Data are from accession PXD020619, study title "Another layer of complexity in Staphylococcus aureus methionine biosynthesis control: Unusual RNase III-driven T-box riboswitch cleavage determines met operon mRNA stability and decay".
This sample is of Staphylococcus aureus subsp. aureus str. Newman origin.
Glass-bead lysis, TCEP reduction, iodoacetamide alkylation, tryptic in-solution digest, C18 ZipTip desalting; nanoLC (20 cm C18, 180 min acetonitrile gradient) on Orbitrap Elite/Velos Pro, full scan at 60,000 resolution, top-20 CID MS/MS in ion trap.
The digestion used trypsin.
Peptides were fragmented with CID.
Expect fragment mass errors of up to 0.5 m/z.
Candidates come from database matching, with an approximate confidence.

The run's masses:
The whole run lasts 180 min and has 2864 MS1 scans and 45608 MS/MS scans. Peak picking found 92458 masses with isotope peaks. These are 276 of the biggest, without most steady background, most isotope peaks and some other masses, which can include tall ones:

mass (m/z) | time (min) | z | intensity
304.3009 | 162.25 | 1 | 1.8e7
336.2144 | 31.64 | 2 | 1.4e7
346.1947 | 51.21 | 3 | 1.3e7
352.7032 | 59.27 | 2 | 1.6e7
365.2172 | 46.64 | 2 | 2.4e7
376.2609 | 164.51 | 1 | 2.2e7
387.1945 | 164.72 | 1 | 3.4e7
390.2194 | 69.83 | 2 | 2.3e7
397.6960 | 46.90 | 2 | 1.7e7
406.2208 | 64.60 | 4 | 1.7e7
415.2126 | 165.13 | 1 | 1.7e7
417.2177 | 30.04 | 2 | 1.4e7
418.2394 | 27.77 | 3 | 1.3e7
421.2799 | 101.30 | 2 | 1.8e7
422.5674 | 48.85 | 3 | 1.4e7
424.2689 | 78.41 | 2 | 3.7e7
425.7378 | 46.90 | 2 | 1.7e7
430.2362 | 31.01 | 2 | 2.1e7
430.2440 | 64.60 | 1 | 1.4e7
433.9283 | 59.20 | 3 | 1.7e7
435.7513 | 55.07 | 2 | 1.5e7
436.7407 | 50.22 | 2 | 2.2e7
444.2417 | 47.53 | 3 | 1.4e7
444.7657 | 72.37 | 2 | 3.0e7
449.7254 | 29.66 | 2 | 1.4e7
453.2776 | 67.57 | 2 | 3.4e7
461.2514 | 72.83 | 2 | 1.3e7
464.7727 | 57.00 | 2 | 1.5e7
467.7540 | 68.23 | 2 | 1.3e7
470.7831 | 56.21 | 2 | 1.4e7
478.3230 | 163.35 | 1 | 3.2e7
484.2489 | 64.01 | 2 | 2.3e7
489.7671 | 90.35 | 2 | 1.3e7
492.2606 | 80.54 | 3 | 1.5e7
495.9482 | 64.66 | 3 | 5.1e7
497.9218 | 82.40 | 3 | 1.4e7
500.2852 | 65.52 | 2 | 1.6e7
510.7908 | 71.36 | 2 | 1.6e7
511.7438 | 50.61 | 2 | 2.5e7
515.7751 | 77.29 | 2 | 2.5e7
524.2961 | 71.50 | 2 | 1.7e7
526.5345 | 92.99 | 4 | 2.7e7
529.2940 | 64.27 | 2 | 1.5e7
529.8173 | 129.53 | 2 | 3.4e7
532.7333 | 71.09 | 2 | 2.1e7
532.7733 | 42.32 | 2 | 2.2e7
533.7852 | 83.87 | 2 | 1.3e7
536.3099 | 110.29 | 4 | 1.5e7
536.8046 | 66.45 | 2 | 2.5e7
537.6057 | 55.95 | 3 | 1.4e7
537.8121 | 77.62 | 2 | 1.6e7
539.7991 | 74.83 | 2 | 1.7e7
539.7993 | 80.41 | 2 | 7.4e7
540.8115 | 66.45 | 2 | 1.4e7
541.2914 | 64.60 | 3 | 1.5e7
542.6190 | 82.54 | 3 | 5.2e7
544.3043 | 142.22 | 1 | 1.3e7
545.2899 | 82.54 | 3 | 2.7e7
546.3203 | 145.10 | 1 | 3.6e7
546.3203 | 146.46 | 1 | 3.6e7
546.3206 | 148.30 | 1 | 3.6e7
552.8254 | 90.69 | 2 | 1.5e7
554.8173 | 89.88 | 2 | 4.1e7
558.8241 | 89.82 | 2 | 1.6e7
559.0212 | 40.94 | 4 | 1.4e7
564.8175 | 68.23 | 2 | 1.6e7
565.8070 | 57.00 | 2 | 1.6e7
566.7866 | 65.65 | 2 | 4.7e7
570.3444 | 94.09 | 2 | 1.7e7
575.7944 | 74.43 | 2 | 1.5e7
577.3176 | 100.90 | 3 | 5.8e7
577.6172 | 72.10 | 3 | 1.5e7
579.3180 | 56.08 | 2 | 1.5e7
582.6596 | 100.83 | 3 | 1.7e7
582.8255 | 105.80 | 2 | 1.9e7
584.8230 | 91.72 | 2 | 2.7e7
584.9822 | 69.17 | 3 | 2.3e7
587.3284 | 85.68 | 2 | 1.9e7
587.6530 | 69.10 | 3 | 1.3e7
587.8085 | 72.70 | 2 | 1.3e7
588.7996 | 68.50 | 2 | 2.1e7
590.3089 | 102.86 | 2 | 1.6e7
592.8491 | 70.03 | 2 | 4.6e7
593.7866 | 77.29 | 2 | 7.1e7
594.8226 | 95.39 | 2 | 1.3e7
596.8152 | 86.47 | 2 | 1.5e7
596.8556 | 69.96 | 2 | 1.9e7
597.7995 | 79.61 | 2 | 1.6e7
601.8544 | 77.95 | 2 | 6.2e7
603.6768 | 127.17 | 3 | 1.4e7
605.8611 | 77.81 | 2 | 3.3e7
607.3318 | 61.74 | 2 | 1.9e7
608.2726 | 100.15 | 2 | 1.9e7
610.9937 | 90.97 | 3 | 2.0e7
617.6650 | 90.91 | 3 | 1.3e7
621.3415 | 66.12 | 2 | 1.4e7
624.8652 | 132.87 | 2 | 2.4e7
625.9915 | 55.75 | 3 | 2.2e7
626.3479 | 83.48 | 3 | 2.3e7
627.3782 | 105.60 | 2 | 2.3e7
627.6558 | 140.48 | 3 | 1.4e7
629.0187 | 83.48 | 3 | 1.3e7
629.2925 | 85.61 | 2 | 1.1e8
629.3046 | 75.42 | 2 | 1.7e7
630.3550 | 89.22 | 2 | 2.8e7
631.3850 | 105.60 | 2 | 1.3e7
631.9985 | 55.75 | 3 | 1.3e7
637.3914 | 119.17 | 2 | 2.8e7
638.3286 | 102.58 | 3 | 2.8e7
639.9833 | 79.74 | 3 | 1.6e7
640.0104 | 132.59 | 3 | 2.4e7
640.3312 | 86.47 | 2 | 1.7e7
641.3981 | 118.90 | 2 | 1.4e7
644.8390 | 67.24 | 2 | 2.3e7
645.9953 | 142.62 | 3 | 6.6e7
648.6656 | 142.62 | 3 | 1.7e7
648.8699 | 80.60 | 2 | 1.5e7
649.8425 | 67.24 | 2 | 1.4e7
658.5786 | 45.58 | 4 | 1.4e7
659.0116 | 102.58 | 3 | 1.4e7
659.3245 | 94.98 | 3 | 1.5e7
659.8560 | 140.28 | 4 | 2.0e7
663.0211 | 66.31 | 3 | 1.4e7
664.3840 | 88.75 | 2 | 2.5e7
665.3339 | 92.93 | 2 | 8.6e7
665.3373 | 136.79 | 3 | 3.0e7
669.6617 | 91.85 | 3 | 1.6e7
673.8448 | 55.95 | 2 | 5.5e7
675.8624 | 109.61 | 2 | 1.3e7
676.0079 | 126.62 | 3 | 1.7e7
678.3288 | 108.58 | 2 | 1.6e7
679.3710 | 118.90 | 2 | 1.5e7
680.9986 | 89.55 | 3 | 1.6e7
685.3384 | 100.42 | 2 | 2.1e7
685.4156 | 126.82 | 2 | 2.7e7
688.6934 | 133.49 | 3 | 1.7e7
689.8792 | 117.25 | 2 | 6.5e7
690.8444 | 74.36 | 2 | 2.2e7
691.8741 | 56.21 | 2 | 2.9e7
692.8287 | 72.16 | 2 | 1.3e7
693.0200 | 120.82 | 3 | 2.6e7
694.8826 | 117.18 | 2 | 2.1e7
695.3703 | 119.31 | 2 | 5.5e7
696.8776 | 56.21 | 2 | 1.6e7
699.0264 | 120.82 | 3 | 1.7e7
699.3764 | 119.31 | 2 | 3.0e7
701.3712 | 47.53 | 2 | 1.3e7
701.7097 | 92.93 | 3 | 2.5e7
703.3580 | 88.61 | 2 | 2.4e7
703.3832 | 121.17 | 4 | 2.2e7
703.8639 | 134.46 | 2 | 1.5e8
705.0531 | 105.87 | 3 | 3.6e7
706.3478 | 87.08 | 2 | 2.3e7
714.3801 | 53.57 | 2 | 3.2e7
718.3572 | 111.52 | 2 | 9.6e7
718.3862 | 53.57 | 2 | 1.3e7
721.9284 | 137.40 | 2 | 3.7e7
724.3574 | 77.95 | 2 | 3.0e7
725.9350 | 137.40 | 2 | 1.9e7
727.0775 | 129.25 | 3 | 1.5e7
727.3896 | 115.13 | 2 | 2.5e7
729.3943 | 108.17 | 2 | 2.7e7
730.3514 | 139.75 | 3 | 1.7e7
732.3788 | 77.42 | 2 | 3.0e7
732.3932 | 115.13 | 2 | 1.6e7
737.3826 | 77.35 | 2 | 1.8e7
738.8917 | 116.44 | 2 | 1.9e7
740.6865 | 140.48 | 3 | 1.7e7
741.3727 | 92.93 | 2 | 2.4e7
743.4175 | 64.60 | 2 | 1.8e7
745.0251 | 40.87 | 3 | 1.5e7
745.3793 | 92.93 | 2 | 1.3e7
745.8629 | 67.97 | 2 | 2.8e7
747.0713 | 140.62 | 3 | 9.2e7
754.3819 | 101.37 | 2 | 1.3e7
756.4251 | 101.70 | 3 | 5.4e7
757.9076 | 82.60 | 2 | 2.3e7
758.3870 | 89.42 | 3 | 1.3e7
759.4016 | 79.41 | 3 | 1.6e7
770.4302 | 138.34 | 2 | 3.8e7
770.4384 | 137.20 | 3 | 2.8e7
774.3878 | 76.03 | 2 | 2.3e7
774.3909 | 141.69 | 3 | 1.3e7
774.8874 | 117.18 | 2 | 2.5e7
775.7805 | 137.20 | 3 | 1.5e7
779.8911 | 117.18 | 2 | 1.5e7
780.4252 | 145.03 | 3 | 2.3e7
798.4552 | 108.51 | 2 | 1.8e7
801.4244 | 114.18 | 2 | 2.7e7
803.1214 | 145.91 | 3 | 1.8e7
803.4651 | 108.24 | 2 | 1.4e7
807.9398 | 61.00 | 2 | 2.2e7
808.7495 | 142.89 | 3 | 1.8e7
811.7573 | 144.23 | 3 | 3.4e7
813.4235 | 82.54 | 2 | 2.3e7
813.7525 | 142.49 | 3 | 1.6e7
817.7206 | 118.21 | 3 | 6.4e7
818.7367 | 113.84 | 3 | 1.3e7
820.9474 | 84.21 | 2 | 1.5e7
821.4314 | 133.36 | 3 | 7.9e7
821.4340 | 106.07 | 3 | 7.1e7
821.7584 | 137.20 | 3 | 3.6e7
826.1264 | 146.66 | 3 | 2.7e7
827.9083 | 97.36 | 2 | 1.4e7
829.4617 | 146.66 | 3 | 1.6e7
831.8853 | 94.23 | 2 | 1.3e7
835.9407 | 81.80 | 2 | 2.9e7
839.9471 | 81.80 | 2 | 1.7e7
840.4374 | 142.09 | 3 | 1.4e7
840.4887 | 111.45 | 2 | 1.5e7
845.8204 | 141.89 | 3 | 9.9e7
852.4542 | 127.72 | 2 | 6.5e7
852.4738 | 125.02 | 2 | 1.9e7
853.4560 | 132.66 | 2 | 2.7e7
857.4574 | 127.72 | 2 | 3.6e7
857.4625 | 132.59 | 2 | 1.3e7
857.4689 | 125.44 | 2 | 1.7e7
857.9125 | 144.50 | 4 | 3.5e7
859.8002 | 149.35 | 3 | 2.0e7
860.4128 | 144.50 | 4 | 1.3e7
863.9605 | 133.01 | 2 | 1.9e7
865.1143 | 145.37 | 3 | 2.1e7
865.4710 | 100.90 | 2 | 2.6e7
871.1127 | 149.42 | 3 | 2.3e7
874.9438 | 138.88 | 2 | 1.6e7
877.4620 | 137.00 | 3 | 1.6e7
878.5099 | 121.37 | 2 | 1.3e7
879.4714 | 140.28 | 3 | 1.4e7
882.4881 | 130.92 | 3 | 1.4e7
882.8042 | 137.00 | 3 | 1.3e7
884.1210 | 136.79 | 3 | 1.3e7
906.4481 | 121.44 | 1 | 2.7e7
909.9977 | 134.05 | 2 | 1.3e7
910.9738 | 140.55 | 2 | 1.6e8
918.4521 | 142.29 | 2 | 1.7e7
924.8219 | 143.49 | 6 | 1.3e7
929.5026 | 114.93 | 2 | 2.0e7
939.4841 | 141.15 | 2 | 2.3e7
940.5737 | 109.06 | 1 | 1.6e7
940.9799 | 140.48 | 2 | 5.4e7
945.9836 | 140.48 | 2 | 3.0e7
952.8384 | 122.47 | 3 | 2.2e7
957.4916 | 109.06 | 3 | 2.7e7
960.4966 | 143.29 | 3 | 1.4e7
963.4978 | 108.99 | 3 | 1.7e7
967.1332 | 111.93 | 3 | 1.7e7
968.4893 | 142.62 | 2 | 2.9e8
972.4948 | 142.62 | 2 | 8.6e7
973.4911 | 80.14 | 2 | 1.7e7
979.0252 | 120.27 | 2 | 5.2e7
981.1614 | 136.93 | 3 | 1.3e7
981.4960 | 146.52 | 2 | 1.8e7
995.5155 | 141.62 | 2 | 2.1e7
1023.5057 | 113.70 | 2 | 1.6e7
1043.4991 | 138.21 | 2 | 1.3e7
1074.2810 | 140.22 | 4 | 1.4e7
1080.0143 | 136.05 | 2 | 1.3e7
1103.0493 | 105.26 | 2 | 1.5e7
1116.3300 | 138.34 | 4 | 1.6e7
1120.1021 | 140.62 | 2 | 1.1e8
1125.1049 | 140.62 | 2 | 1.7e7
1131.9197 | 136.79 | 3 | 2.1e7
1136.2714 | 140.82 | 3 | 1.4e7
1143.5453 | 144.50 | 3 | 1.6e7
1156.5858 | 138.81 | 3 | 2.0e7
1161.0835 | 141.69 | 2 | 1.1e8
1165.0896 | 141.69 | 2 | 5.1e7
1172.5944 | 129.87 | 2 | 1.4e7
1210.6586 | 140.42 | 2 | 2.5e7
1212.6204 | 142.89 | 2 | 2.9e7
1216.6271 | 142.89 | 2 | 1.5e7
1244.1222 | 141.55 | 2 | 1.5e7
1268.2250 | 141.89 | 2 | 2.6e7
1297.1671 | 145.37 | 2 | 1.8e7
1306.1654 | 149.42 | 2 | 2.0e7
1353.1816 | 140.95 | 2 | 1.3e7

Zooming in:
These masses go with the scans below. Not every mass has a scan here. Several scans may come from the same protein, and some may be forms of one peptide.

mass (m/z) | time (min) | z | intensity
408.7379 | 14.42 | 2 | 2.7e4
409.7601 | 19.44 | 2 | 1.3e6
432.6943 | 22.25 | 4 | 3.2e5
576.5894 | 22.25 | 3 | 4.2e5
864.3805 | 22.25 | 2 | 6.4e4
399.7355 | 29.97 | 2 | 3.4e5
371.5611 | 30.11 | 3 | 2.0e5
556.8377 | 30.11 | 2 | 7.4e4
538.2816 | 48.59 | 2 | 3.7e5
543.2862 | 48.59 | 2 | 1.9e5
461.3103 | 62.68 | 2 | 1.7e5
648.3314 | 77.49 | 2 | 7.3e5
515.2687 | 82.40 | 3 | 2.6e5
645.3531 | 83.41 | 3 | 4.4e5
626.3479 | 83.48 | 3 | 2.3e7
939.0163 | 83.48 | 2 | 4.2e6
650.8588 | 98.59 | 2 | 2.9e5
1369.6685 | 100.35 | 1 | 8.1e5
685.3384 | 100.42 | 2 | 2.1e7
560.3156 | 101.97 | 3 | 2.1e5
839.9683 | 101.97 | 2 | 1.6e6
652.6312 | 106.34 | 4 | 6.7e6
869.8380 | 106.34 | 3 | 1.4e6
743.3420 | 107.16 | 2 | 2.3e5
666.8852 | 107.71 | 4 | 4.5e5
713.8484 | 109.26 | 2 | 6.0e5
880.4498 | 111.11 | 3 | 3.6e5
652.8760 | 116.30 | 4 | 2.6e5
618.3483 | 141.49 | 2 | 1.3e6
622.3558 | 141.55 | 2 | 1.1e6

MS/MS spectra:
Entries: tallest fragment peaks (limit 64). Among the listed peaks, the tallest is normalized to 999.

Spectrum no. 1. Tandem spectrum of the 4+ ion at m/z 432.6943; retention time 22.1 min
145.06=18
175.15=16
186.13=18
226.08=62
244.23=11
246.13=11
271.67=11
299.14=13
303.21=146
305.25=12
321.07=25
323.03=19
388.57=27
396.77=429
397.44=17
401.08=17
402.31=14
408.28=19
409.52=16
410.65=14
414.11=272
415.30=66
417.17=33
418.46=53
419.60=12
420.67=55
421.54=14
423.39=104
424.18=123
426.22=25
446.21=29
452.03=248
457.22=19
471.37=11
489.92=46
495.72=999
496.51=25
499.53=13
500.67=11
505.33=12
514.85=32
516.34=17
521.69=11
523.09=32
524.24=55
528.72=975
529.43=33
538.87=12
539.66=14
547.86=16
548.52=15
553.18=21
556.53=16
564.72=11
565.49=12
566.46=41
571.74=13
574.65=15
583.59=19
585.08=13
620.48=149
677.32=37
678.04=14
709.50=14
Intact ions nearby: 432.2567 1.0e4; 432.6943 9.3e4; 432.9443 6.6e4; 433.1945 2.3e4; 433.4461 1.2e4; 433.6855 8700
Matched peaks:
495.72 y_14^3+
528.72 y_15^3+
414.11 y_12^3+
452.03 y_13^3+
620.48 y_12^2+
226.08 b_3-18
524.24 y_6-18
677.32 y_13^2+
514.85 y_10^2+
Assignment: GSVMNPNDHPHGGGEGR(+10.01)
Confidence: confident
Protein: Large ribosomal subunit protein uL2 (rplB, A6QJ89)

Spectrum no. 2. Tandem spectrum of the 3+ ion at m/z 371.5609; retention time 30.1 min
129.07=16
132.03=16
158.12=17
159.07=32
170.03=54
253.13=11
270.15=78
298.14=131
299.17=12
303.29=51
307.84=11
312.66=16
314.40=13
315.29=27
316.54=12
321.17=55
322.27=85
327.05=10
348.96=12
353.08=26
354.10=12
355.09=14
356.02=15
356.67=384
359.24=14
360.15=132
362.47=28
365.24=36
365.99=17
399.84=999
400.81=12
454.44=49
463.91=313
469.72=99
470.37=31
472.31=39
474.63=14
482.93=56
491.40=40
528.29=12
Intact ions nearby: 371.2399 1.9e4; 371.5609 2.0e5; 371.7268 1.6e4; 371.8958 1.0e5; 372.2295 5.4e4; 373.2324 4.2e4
Matched peaks:
399.84 y_7^2+
463.91 y_8^2+
298.14 b_2-17
469.72 b_8^2+
321.17 b_5^2+
472.31 y_4
Assignment: WKGIRPTVR
Confidence: confident
Protein: Large ribosomal subunit protein uL2 (rplB, A6QJ89)

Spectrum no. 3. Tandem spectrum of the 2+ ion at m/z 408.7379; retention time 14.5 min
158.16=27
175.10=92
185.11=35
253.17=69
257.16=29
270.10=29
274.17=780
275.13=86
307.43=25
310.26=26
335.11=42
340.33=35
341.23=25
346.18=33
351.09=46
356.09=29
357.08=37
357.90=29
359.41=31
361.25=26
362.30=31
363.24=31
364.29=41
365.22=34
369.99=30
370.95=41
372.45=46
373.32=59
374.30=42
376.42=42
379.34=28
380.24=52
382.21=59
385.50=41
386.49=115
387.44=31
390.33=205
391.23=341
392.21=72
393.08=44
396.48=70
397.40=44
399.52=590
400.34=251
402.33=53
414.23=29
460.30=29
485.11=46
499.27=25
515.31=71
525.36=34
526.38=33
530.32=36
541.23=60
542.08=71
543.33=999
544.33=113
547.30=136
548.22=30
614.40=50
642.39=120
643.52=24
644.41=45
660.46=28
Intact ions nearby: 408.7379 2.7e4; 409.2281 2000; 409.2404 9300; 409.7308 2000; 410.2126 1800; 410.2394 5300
Matched peaks:
543.33 b_5
274.17 y_2
399.52 prec-18^2+
547.30 y_5
642.39 b_6
544.33 b_5 M+1
175.10 y_1
253.17 b_2-17
525.36 b_5-18
548.22 y_5 M+1
414.23 b_4
460.30 y_4
257.16 y_2-17
158.16 y_1-17
643.52 b_6 M+1
Assignment: LRSGEVR
Confidence: probable
Protein: Large ribosomal subunit protein uL2 (rplB, A6QJ89)

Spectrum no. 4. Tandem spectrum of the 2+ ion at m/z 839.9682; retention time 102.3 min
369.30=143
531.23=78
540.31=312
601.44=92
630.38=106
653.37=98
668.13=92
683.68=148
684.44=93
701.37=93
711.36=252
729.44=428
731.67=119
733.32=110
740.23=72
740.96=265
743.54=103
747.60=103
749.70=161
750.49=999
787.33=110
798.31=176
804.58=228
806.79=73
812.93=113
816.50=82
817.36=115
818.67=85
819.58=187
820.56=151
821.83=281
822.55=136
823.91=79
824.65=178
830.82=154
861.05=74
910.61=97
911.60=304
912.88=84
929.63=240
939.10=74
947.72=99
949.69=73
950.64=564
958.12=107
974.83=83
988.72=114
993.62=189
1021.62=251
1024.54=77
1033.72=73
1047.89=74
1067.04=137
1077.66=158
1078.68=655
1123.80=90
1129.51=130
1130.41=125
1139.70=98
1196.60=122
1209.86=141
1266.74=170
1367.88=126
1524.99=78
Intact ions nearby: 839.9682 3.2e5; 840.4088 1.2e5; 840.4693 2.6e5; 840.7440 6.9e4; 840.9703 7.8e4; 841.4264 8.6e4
Matched peaks:
750.49 y_7
1078.68 y_11
950.64 y_9
729.44 b_8
540.31 y_5
911.60 b_10-18
740.96 y_15^2+
711.36 b_8-18
1021.62 y_10
929.63 b_10
1266.74 y_13
369.30 y_3
1209.86 y_12
1367.88 y_14
1196.60 b_13
630.38 a_7
653.37 y_6
1139.70 b_12
601.44 b_6
1524.99 b_16
Assignment: VVITGMGALSPIGNDVK(+8.01)
Confidence: confident
Protein: 3-oxoacyl-[acyl-carrier-protein] synthase 2 (fabF, Q99VA6)

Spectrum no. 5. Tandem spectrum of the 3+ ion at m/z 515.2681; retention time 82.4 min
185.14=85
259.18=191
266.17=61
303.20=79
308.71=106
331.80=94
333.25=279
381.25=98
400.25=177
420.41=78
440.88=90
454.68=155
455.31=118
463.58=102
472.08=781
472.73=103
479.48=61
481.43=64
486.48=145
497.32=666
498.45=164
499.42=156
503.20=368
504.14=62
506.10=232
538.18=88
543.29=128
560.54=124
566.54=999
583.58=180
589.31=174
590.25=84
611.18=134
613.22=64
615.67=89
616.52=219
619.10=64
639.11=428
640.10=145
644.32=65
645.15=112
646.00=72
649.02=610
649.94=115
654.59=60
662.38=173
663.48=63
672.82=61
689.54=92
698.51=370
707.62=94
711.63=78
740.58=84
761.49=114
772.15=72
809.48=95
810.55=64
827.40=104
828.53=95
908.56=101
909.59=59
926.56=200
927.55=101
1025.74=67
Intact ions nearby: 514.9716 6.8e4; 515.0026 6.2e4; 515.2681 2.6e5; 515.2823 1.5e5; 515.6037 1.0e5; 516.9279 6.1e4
Matched peaks:
566.54 y_10^2+
645.15 b_11^2+
472.73 y_8^2+
689.54 y_12^2+
185.14 y_3^2+
Assignment: R(+10.01)NMTSLDFAEITK(+8.01)
Confidence: possible
Protein: Large ribosomal subunit protein uL2 (rplB, A6QJ89), if the peptide is right

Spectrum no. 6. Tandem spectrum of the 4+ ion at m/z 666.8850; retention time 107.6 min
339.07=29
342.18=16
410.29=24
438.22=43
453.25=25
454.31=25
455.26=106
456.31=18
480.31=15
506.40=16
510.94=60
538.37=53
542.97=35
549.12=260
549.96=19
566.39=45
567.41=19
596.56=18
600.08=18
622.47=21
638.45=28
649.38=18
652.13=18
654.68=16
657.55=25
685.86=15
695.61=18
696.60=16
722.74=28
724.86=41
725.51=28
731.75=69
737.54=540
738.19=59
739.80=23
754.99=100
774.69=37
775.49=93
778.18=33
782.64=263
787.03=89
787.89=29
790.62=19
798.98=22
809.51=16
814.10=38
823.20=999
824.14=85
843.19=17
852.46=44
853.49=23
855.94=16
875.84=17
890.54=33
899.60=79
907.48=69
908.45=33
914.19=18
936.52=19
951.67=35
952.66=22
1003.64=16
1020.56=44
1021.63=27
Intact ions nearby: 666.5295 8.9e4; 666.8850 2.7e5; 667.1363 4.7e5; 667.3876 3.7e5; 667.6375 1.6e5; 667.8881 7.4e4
Matched peaks:
823.20 y_15^2+
737.54 b_15^2+ or y_20^3+
549.12 y_15^3+
455.26 b_5
775.49 b_8-18 or y_21^3+
787.03 b_16^2+
907.48 b_9
1020.56 b_10
438.22 b_5-17
724.86 y_13^2+
890.54 b_9-17
908.45 b_9 M+1
1021.63 b_10 M+1
456.31 b_5 M+1
Assignment: VGNALPLQNIPVGTVVH(+57.02)NIELKPGK
Confidence: unlikely
Not ruled out: VGNALPLQNIPVGTVVHNIELK(+57.02)PGK (unlikely)
Same sequence; the site is what is uncertain.
Protein: Large ribosomal subunit protein uL2 (rplB, A6QJ89), if the peptide is right

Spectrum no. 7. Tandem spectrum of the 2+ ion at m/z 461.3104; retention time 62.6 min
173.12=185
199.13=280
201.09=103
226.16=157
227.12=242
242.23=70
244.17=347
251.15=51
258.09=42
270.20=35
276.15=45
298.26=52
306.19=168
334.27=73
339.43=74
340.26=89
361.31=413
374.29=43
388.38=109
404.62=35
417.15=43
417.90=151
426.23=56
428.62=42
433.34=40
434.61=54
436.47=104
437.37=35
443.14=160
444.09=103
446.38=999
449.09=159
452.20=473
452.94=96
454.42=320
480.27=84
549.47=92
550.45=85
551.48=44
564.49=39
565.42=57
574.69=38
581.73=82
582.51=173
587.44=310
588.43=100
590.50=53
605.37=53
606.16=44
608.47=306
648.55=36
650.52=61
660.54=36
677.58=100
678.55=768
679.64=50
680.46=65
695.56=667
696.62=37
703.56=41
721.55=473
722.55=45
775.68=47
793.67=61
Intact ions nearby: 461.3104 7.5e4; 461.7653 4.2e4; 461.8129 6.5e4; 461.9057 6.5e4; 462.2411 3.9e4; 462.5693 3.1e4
Matched peaks: no assignments
Assignment: unidentified

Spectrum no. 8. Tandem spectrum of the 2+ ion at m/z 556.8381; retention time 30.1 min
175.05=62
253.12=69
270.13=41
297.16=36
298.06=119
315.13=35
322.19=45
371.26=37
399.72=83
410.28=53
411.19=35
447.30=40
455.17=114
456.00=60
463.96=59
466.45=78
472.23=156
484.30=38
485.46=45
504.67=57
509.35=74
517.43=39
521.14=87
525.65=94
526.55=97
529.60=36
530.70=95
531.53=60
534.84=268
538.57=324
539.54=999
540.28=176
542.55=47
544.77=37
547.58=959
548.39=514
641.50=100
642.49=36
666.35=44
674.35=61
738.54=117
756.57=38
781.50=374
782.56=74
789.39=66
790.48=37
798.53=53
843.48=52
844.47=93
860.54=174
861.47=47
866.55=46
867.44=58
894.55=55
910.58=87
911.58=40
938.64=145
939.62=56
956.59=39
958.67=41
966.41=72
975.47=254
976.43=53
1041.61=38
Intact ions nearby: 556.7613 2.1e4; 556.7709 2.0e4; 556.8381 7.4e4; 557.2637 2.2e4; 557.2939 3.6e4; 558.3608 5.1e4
Same neutral mass as scan 2, in a different charge state and at about the same time. Recurring here: that scan's y_4, y_7^2+ and y_8^2+.
Matched peaks:
547.58 prec-18^2+
781.50 y_7-17
472.23 y_4
938.64 b_8
298.06 b_2-17
738.54 b_6
641.50 b_5
910.58 a_8
399.72 y_7^2+
782.56 y_7-17 M+1
175.05 y_1
463.96 y_8^2+
939.62 b_8 M+1
798.53 y_7
485.46 b_4
297.16 b_2-18
642.49 b_5 M+1
Assignment: WKGIRPTVR
Confidence: confident
Protein: Large ribosomal subunit protein uL2 (rplB, A6QJ89)

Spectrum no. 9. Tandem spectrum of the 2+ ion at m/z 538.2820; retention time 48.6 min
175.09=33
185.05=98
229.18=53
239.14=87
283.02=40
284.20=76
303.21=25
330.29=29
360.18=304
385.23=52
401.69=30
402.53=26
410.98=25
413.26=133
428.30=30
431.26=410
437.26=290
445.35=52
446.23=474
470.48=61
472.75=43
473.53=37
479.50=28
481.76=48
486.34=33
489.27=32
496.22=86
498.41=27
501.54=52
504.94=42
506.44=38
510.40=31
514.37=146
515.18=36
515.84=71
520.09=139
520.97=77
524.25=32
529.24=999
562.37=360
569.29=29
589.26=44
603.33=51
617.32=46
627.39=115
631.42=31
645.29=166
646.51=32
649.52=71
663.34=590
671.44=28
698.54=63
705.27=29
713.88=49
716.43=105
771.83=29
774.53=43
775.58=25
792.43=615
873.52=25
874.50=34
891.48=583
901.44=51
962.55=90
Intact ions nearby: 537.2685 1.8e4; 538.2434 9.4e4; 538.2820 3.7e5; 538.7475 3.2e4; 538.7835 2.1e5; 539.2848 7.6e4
Matched peaks:
529.24 prec-18^2+
792.43 y_7
663.34 y_6
891.48 y_8
446.23 y_8^2+
431.26 y_4
562.37 y_5
360.18 y_3
437.26 y_8-18^2+
645.29 b_6
514.37 b_5
413.26 b_4
627.39 b_6-18
716.43 b_7
185.05 b_2
962.55 y_9
496.22 b_5-18
284.20 b_3
385.23 a_4
901.44 b_9
481.76 y_9^2+
617.32 a_6
515.18 b_5 M+1
874.50 y_8-17
486.34 a_5
175.09 y_1
303.21 y_2
Assignment: IAVETMAGQR
Confidence: confident
Protein: Uncharacterized protein (QU38_14935, A0AA40JJY6)

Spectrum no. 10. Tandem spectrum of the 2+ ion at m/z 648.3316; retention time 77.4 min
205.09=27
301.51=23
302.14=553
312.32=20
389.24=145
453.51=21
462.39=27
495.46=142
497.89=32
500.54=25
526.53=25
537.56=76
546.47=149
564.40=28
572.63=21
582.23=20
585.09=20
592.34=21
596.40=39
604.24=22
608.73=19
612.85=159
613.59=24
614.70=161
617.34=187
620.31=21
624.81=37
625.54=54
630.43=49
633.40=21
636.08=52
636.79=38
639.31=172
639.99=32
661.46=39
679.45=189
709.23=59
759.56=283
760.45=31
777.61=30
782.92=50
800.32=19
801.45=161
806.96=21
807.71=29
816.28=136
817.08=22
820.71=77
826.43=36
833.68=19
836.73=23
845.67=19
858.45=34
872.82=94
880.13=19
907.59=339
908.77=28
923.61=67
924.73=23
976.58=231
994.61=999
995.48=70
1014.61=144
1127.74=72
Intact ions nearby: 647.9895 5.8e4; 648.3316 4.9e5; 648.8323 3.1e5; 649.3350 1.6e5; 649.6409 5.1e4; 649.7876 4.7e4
Matched peaks:
994.61 b_10
302.14 y_2
907.59 b_9
759.56 b_8-17
976.58 b_10-18
679.45 b_7
617.34 y_5
639.31 prec-18^2+
801.45 y_7
612.85 y_11^2+
546.47 b_11^2+
389.24 y_3
1014.61 y_9
495.46 b_5
1127.74 y_10
995.48 b_10 M+1
661.46 b_7-18
760.45 b_8-17 M+1
908.77 b_9 M+1
205.09 y_1
592.34 b_6
Assignment: APIGRPSPMSPW
Confidence: confident
Protein: Large ribosomal subunit protein uL2 (rplB, A6QJ89)

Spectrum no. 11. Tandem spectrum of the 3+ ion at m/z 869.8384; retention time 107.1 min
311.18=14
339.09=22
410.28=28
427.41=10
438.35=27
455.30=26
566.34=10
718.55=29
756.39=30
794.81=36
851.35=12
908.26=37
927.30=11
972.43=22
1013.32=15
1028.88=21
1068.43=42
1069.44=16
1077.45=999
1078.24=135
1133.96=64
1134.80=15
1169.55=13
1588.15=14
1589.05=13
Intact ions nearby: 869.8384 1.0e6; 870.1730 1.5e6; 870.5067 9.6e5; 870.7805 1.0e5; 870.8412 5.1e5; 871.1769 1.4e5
Matched peaks:
1077.45 y_20^2+
1133.96 y_21^2+
1068.43 y_20-18^2+
908.26 y_17^2+
794.81 y_15^2+
756.39 y_21^3+
718.55 y_20^3+
438.35 b_5-17
455.30 b_5
972.43 y_18^2+
1028.88 y_19^2+
1588.15 y_15
1589.05 y_15 M+1
Assignment: VGNALPLQNIPVGTVVHNIELKPGK
Confidence: probable
Protein: Large ribosomal subunit protein uL2 (rplB, A6QJ89)

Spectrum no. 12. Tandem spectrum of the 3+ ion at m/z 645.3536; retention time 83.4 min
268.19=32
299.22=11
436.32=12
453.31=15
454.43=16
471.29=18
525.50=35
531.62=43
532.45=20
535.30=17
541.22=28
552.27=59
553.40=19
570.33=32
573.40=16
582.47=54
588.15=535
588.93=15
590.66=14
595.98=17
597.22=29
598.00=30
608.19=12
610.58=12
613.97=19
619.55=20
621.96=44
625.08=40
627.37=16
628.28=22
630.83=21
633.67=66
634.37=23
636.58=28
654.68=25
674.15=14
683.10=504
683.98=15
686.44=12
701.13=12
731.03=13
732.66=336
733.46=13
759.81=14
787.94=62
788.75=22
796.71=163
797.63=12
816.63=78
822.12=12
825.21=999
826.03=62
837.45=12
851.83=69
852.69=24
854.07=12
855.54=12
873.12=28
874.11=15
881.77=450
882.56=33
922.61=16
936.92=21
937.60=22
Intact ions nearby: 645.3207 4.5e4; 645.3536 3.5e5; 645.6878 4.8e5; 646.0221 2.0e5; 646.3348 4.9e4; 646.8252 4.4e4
Matched peaks: no assignments
Assignment: unassigned

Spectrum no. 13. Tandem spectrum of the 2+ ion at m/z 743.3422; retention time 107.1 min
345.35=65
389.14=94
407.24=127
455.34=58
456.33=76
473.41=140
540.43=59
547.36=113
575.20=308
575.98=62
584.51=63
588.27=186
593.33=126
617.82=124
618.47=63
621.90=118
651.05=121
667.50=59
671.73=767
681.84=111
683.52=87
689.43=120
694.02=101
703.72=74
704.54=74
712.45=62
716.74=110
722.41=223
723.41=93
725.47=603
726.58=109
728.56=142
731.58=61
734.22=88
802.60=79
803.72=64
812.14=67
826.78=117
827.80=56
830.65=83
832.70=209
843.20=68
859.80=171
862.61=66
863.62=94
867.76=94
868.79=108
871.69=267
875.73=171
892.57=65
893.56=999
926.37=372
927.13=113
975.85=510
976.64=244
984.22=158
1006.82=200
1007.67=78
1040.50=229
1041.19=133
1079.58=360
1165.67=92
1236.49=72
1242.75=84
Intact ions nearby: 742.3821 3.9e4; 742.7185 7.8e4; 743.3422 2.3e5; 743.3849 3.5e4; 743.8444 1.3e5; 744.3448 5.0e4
Matched peaks:
893.56 y_8
1079.58 y_9
575.20 b_4-18
722.41 b_5-18
588.27 y_5
473.41 y_4
407.24 b_3
593.33 b_4
689.43 y_6
621.90 y_10^2+
389.14 b_3-18
1242.75 y_10
456.33 y_4-17
1236.49 b_10-18
712.45 a_5
540.43 y_9^2+
455.34 y_4-18
Assignment: ENYWFGTDQLGR
Confidence: confident
Protein: Oligopeptide ABC transporter, permease protein (oppC, A0A0H3K733)

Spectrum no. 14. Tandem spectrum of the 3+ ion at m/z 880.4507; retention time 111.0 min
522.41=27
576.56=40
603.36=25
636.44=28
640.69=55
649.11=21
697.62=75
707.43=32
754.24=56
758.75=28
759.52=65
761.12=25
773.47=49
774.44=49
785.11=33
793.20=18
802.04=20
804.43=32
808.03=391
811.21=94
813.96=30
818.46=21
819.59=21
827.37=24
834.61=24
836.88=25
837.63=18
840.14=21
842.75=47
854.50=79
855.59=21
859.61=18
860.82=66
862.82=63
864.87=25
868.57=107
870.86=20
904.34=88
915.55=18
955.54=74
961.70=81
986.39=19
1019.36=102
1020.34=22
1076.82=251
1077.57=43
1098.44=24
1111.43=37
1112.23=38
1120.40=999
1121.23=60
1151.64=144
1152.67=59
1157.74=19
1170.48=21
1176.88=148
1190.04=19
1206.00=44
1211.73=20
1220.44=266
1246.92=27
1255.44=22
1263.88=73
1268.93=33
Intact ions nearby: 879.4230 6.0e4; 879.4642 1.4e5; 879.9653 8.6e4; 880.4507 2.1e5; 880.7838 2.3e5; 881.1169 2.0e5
Matched peaks:
1120.40 y_20^2+
808.03 y_22-18^3+
1220.44 y_22^2+
1076.82 y_19^2+
1176.88 y_21^2+ or b_22^2+
1151.64 y_10
1019.36 b_10 or y_18^2+
811.21 y_14^2+
904.34 y_16^2+
961.70 y_17^2+
854.50 y_7
697.62 y_12^2+
955.54 y_8
1263.88 y_23^2+
1152.67 y_10 M+1
707.43 y_6
636.44 y_5
522.41 y_4
603.36 b_6
855.59 y_7 M+1
Assignment: LSSISDDDSVNLNKPVTFANAYLR
Confidence: confident
Protein: Uncharacterized protein (NWMN_1670, A0A0H3K933)

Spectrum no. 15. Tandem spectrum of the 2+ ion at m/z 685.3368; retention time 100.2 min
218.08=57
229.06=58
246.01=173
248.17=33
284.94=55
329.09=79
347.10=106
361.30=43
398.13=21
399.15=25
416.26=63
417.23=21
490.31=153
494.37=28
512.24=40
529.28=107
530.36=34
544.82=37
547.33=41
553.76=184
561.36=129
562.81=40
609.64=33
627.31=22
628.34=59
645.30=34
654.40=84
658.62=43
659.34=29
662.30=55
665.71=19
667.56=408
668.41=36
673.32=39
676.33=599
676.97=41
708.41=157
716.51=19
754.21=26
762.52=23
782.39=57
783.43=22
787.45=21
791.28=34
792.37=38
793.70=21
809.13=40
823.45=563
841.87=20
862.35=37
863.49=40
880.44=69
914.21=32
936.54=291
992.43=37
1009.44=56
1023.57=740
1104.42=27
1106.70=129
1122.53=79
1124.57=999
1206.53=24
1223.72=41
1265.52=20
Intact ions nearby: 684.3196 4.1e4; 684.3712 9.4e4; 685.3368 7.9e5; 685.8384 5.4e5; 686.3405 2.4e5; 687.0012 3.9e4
Matched peaks:
1124.57 y_10
1023.57 y_9
676.33 prec-18^2+
823.45 y_7
936.54 y_8
553.76 y_10-18^2+
246.01 b_2
708.41 y_6
490.31 y_4
1106.70 y_10-18
561.36 y_5
529.28 b_5-18
347.10 b_3
1122.53 b_10
329.09 b_3-18
880.44 b_8
416.26 b_4-18
628.34 y_11^2+
229.06 b_2-17
218.08 a_2
1009.44 b_9
662.30 b_6
361.30 y_3
1223.72 b_11
547.33 b_5
562.81 y_10^2+
512.24 y_9^2+
792.37 b_7-17
992.43 b_9-17
862.35 b_8-18
791.28 b_7-18
645.30 b_6-17
248.17 y_2
1104.42 b_10-18
1206.53 b_11-17
Assignment: NMTSLDFAEITK
Confidence: confident
Protein: Large ribosomal subunit protein uL2 (rplB, A6QJ89)

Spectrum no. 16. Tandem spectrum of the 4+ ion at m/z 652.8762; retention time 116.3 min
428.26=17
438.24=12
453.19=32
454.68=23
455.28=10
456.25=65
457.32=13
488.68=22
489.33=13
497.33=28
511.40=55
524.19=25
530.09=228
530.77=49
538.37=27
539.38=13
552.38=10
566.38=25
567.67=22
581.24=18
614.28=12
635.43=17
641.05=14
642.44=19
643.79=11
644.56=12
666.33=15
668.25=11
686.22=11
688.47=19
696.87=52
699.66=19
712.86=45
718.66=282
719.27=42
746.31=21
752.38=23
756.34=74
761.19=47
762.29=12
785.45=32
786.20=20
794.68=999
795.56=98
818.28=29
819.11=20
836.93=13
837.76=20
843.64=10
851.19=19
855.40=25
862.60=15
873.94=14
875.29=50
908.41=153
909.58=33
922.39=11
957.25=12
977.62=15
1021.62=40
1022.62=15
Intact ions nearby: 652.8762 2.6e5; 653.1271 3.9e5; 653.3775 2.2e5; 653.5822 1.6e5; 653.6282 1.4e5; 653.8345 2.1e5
Matched peaks:
794.68 y_15^2+
718.66 y_20^3+
530.09 y_15^3+
908.41 b_9
1021.62 b_10
909.58 b_9 M+1
1022.62 b_10 M+1
Assignment: VGNALPLQN(+0.98)IPVGTVVHNIELKPGK
Confidence: likely
Not ruled out: VGN(+0.98)ALPLQNIPVGTVVHNIELKPGK (unlikely); VGNALPLQNIPVGTVVHN(+0.98)IELKPGK (unlikely)
Same sequence; the site is what is uncertain.
Protein: Large ribosomal subunit protein uL2 (rplB, A6QJ89), if the peptide is right

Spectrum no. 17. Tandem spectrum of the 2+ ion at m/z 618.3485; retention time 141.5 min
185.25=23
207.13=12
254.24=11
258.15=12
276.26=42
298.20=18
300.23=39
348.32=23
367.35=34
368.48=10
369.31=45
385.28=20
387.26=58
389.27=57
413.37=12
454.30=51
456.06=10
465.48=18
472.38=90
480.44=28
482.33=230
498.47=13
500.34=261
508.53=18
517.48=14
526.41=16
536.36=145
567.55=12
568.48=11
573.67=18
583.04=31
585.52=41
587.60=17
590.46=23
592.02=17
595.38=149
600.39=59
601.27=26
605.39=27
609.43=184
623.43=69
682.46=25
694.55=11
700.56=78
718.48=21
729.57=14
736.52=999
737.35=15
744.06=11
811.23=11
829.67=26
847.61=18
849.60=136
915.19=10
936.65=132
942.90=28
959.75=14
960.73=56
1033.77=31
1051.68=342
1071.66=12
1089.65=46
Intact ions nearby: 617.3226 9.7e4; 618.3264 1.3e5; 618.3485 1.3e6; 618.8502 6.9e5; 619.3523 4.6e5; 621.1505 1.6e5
Matched peaks:
736.52 y_6
1051.68 y_9
500.34 b_5
482.33 b_5-18
609.43 prec-18^2+
595.38 b_6-18
536.36 y_4
849.60 y_7
936.65 y_8
472.38 a_5
700.56 b_7
623.43 y_5
387.26 b_4
389.27 y_3
960.73 b_9
1089.65 b_10
369.31 b_4-18
276.26 y_2
585.52 a_6
300.23 b_3
1033.77 y_9-18
583.04 y_10^2+
605.39 y_5-18
829.67 b_8-18
682.46 b_7-18
185.25 b_2
718.48 y_6-18
737.35 y_6 M+1
Assignment: ALDSILSFLEK
Confidence: confident
Protein: Capsular polysaccharide biosynthesis protein CapO (capO, A0A0H3K6C8)

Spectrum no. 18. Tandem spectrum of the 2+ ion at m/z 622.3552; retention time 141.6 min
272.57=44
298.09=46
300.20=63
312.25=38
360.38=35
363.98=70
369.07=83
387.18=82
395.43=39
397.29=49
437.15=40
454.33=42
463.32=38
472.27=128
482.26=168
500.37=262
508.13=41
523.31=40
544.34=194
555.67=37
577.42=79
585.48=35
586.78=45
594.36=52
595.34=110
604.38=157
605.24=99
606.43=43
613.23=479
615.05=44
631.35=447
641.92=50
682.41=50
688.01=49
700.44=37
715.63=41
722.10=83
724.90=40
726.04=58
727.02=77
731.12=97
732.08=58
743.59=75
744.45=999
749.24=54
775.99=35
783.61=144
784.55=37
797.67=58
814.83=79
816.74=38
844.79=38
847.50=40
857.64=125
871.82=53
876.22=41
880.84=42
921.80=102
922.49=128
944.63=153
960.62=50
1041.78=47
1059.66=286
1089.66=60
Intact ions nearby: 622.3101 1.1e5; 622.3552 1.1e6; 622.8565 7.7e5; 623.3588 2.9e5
Relative to scan 17, this peptide measures about 8.01 Da heavier. Shared peaks include that scan's b_3, b_4, b_5, b_7, b_9 and b_10. Shifted by that mass: scan 17's y_3 to 397.29, y_4 to 544.34, y_5 to 631.35, y_6 to 744.45, y_7 to 857.64.
Matched peaks:
744.45 y_6
631.35 y_5
1059.66 y_9
500.37 b_5
544.34 y_4
482.26 b_5-18
944.63 y_8
472.27 a_5
857.64 y_7
595.34 b_6-18
369.07 b_4-18
387.18 b_4
300.20 b_3
1089.66 b_10
960.62 b_9
682.41 b_7-18
397.29 y_3
847.50 b_8
700.44 b_7
Assignment: ALDSILSFLEK(+8.01)
Confidence: confident
Protein: Capsular polysaccharide biosynthesis protein CapO (capO, A0A0H3K6C8)

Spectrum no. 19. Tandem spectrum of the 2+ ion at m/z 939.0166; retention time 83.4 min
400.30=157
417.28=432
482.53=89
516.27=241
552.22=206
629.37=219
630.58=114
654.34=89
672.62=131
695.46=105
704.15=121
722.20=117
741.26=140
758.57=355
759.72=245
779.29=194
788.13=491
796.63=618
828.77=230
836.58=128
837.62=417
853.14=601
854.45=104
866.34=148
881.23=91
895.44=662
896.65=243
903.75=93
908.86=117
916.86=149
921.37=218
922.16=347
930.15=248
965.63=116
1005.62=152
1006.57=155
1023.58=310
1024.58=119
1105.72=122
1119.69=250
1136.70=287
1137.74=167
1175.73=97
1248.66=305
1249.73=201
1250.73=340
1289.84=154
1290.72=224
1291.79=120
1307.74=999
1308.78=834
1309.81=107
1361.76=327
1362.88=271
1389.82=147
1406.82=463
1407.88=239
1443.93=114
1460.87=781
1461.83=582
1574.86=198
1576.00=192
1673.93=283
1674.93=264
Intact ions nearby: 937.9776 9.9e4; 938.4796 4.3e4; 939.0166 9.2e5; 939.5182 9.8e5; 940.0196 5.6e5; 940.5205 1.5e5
Matched peaks:
1307.74 y_12
1308.78 y_12 M+1
1460.87 b_14
895.44 y_8
796.63 y_15^2+
853.14 y_16^2+
1461.83 b_14 M+1
788.13 b_15^2+
1406.82 y_13
417.28 y_4
837.62 b_16^2+
758.57 y_7
1250.73 y_11
1361.76 b_13
1023.58 y_9
1248.66 b_12
1136.70 y_10
1673.93 b_16
1362.88 b_13 M+1
1674.93 b_16 M+1
1119.69 b_11 or y_10-17
930.15 prec-18^2+
516.27 y_5
1407.88 y_13 M+1
1290.72 y_12-17
629.37 y_6
1249.73 b_12 M+1
1574.86 b_15
1576.00 b_15 M+1
1137.74 y_10 M+1
400.30 y_4-17
1006.57 y_9-17
1005.62 y_9-18
1389.82 y_13-17
836.58 b_9-18
704.15 y_13^2+
1291.79 y_12-17 M+1
1024.58 y_9 M+1
965.63 b_10-17
854.45 b_9
903.75 y_17^2+
654.34 y_12^2+
Assignment: ATIGQVGNLQHELVNVGK
Confidence: confident
Protein: Large ribosomal subunit protein uL2 (rplB, A6QJ89)

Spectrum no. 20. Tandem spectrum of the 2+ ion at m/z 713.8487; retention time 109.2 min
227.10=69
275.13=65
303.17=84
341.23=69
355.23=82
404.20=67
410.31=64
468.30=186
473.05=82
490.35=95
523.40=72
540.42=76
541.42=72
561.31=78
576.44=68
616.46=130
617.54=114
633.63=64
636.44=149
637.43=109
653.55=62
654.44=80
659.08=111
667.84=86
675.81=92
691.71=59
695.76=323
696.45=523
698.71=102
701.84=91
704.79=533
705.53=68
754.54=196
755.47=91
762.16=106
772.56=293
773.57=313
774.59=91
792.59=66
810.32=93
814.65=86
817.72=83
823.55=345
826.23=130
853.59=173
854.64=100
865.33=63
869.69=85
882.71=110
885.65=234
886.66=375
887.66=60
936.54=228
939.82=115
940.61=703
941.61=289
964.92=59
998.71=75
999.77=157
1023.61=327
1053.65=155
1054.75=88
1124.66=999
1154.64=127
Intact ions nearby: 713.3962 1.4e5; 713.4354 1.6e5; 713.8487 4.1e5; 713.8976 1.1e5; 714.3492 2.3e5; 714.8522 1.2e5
Compared with scan 15, this peptide measures about 57.02 Da heavier. Shared peaks include that scan's y_4, y_5, y_7, y_8, y_9 and y_10. Moved by the same mass: that scan's b_2 to 303.17, b_3 to 404.20.
Matched peaks:
1124.66 y_10
704.79 prec-18^2+
823.55 y_7
1023.61 y_9
936.54 y_8
490.35 y_4
303.17 b_2
561.31 y_5
576.44 a_5
404.20 b_3
275.13 a_2
Assignment: (+57.02)-NMTSLDFAEITK
Confidence: possible
Protein: Large ribosomal subunit protein uL2 (rplB, A6QJ89), if the peptide is right

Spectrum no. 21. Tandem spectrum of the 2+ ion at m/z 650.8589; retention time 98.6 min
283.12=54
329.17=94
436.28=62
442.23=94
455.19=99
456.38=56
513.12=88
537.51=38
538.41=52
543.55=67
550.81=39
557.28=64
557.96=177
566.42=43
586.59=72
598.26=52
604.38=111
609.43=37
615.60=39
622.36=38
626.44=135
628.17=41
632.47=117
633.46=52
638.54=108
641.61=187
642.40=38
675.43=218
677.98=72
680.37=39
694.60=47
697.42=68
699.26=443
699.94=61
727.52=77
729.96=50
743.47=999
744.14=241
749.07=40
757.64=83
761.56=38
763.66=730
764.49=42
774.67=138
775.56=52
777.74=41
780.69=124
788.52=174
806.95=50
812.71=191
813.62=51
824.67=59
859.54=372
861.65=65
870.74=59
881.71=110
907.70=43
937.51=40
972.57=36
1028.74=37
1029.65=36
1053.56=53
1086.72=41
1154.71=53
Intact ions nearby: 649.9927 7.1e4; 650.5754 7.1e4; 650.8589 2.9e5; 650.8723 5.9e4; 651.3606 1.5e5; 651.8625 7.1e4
Matched peaks:
859.54 y_8
675.43 y_6
788.52 y_7
626.44 b_6
604.38 y_5
329.17 b_3
442.23 b_4
697.42 b_7
1053.56 b_10
1154.71 b_11
1086.72 y_10
680.37 b_7-17
609.43 b_6-17
972.57 y_9
Assignment: DVNIALANELTK
Confidence: confident
Protein: Capsular polysaccharide biosynthesis protein CapO (capO, A0A0H3K6C8)

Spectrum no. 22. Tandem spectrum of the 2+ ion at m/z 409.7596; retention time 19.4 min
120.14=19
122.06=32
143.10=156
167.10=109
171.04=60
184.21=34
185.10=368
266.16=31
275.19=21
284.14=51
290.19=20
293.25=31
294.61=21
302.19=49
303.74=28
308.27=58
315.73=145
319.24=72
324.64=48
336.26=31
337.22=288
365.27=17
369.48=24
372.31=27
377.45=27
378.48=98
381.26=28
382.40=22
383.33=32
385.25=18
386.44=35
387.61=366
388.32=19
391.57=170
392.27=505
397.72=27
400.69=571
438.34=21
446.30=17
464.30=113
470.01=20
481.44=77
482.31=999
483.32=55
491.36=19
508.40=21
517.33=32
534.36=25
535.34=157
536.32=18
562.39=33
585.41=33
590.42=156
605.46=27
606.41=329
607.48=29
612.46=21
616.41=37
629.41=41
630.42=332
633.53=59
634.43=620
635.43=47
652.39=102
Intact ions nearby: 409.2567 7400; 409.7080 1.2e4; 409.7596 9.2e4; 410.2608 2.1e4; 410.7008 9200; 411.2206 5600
Matched peaks:
482.31 y_4
634.43 b_6
400.69 prec-18^2+
185.10 y_1
337.22 b_3
535.34 b_5
143.10 a_2
315.73 y_5-18^2+
464.30 y_4-18
167.10 y_1-18
319.24 b_3-18
171.04 b_2
483.32 y_4 M+1
284.14 y_2
635.43 b_6 M+1
616.41 b_6-18
517.33 b_5-18
266.16 y_2-18
536.32 b_5 M+1
385.25 y_3
Assignment: GIR(+10.01)PTVR(+10.01)
Confidence: confident
Protein: Large ribosomal subunit protein uL2 (rplB, A6QJ89)

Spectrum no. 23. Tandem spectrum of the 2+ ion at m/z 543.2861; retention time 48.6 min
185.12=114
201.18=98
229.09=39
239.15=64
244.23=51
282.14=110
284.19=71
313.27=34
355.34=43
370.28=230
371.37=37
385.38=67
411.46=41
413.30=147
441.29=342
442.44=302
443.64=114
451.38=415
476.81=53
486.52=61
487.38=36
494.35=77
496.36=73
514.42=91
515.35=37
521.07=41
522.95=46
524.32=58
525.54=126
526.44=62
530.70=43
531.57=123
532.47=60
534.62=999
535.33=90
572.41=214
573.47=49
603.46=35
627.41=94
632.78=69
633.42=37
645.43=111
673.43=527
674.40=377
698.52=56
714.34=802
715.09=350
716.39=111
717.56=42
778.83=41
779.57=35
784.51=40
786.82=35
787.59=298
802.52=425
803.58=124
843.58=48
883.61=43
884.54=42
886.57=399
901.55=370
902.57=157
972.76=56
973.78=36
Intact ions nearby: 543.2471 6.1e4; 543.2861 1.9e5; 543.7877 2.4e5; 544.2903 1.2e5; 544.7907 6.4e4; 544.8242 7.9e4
Compared with scan 9, this peptide measures about 10.01 Da heavier. The peaks in common include that scan's b_3, b_4, b_5, b_6 and b_7. Shifted by that mass: scan 9's y_2 to 313.27, y_3 to 370.28, y_4 to 441.29, y_5 to 572.41, y_6 to 673.43.
Matched peaks:
534.62 prec-18^2+
673.43 y_6
802.52 y_7
451.38 y_8^2+
901.55 y_8
441.29 y_4
370.28 y_3
572.41 y_5
902.57 y_8 M+1
413.30 b_4
803.58 y_7 M+1
185.12 y_1 or b_2
716.39 b_7
645.43 b_6
627.41 b_6-18
514.42 b_5
496.36 b_5-18
284.19 b_3
385.38 a_4
698.52 b_7-18
573.47 y_5 M+1
717.56 b_7 M+1
784.51 y_7-18
371.37 y_3 M+1
515.35 b_5 M+1
313.27 y_2
Assignment: IAVETMAGQR(+10.01)
Confidence: confident
Protein: Uncharacterized protein (QU38_14935, A0AA40JJY6)

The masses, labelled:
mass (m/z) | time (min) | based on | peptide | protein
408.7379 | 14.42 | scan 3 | LRSGEVR | rplB
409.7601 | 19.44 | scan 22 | GIR(+10.01)PTVR(+10.01) | rplB
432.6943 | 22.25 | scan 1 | GSVMNPNDHPHGGGEGR(+10.01) | rplB
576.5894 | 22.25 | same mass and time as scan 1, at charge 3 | GSVMNPNDHPHGGGEGR(+10.01) | rplB
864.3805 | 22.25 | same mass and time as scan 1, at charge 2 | GSVMNPNDHPHGGGEGR(+10.01) | rplB
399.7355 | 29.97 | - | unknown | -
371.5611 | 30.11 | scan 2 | WKGIRPTVR | rplB
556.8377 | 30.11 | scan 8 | WKGIRPTVR | rplB
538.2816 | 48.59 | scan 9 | IAVETMAGQR | Uncharacterized protein (A0AA40JJY6)
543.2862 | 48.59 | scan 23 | IAVETMAGQR(+10.01) | Uncharacterized protein (A0AA40JJY6)
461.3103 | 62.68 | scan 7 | unknown | -
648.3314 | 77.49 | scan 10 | APIGRPSPMSPW | rplB
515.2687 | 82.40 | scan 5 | R(+10.01)NMTSLDFAEITK(+8.01) (only a guess) | rplB, if the peptide is right
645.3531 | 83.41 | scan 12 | unknown | -
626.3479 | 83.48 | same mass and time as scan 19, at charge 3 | ATIGQVGNLQHELVNVGK | rplB
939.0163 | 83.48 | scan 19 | ATIGQVGNLQHELVNVGK | rplB
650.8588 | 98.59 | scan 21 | DVNIALANELTK | capO
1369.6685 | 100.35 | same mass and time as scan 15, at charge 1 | NMTSLDFAEITK | rplB
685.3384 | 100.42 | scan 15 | NMTSLDFAEITK | rplB
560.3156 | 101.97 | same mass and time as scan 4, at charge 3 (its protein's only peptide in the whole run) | VVITGMGALSPIGNDVK(+8.01) | fabF (rests on one peptide)
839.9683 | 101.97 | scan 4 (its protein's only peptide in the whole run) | VVITGMGALSPIGNDVK(+8.01) | fabF (rests on one peptide)
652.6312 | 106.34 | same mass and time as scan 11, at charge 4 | VGNALPLQNIPVGTVVHNIELKPGK | rplB
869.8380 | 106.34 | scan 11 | VGNALPLQNIPVGTVVHNIELKPGK | rplB
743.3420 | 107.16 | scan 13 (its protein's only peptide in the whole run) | ENYWFGTDQLGR | oppC (rests on one peptide)
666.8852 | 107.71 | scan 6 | VGNALPLQNIPVGTVVH(+57.02)NIELKPGK (only a guess) | rplB, if the peptide is right
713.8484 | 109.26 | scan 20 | (+57.02)-NMTSLDFAEITK (uncertain) | rplB, if the peptide is right
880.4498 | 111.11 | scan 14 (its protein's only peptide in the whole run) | LSSISDDDSVNLNKPVTFANAYLR | Uncharacterized protein (A0A0H3K933) (rests on one peptide)
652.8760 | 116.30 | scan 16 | VGNALPLQN(+0.98)IPVGTVVHNIELKPGK (uncertain) | rplB, if the peptide is right
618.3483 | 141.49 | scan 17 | ALDSILSFLEK | capO
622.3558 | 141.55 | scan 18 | ALDSILSFLEK(+8.01) | capO

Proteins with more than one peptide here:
- Scans 1, 2, 3, 8, 10, 11, 15, 19 and 22: 8 peptides of Large ribosomal subunit protein uL2 (rplB, A6QJ89). These scans cover residues 15-26, 126-150, 176-182, 190-207 and 213-250 of its 277 residues. Scans 5, 6, 16 and 20 may belong here too.
- Scans 17, 18 and 21: 2 peptides of Capsular polysaccharide biosynthesis protein CapO (capO, A0A0H3K6C8). These scans cover residues 100-110 and 212-223 of its 420 residues.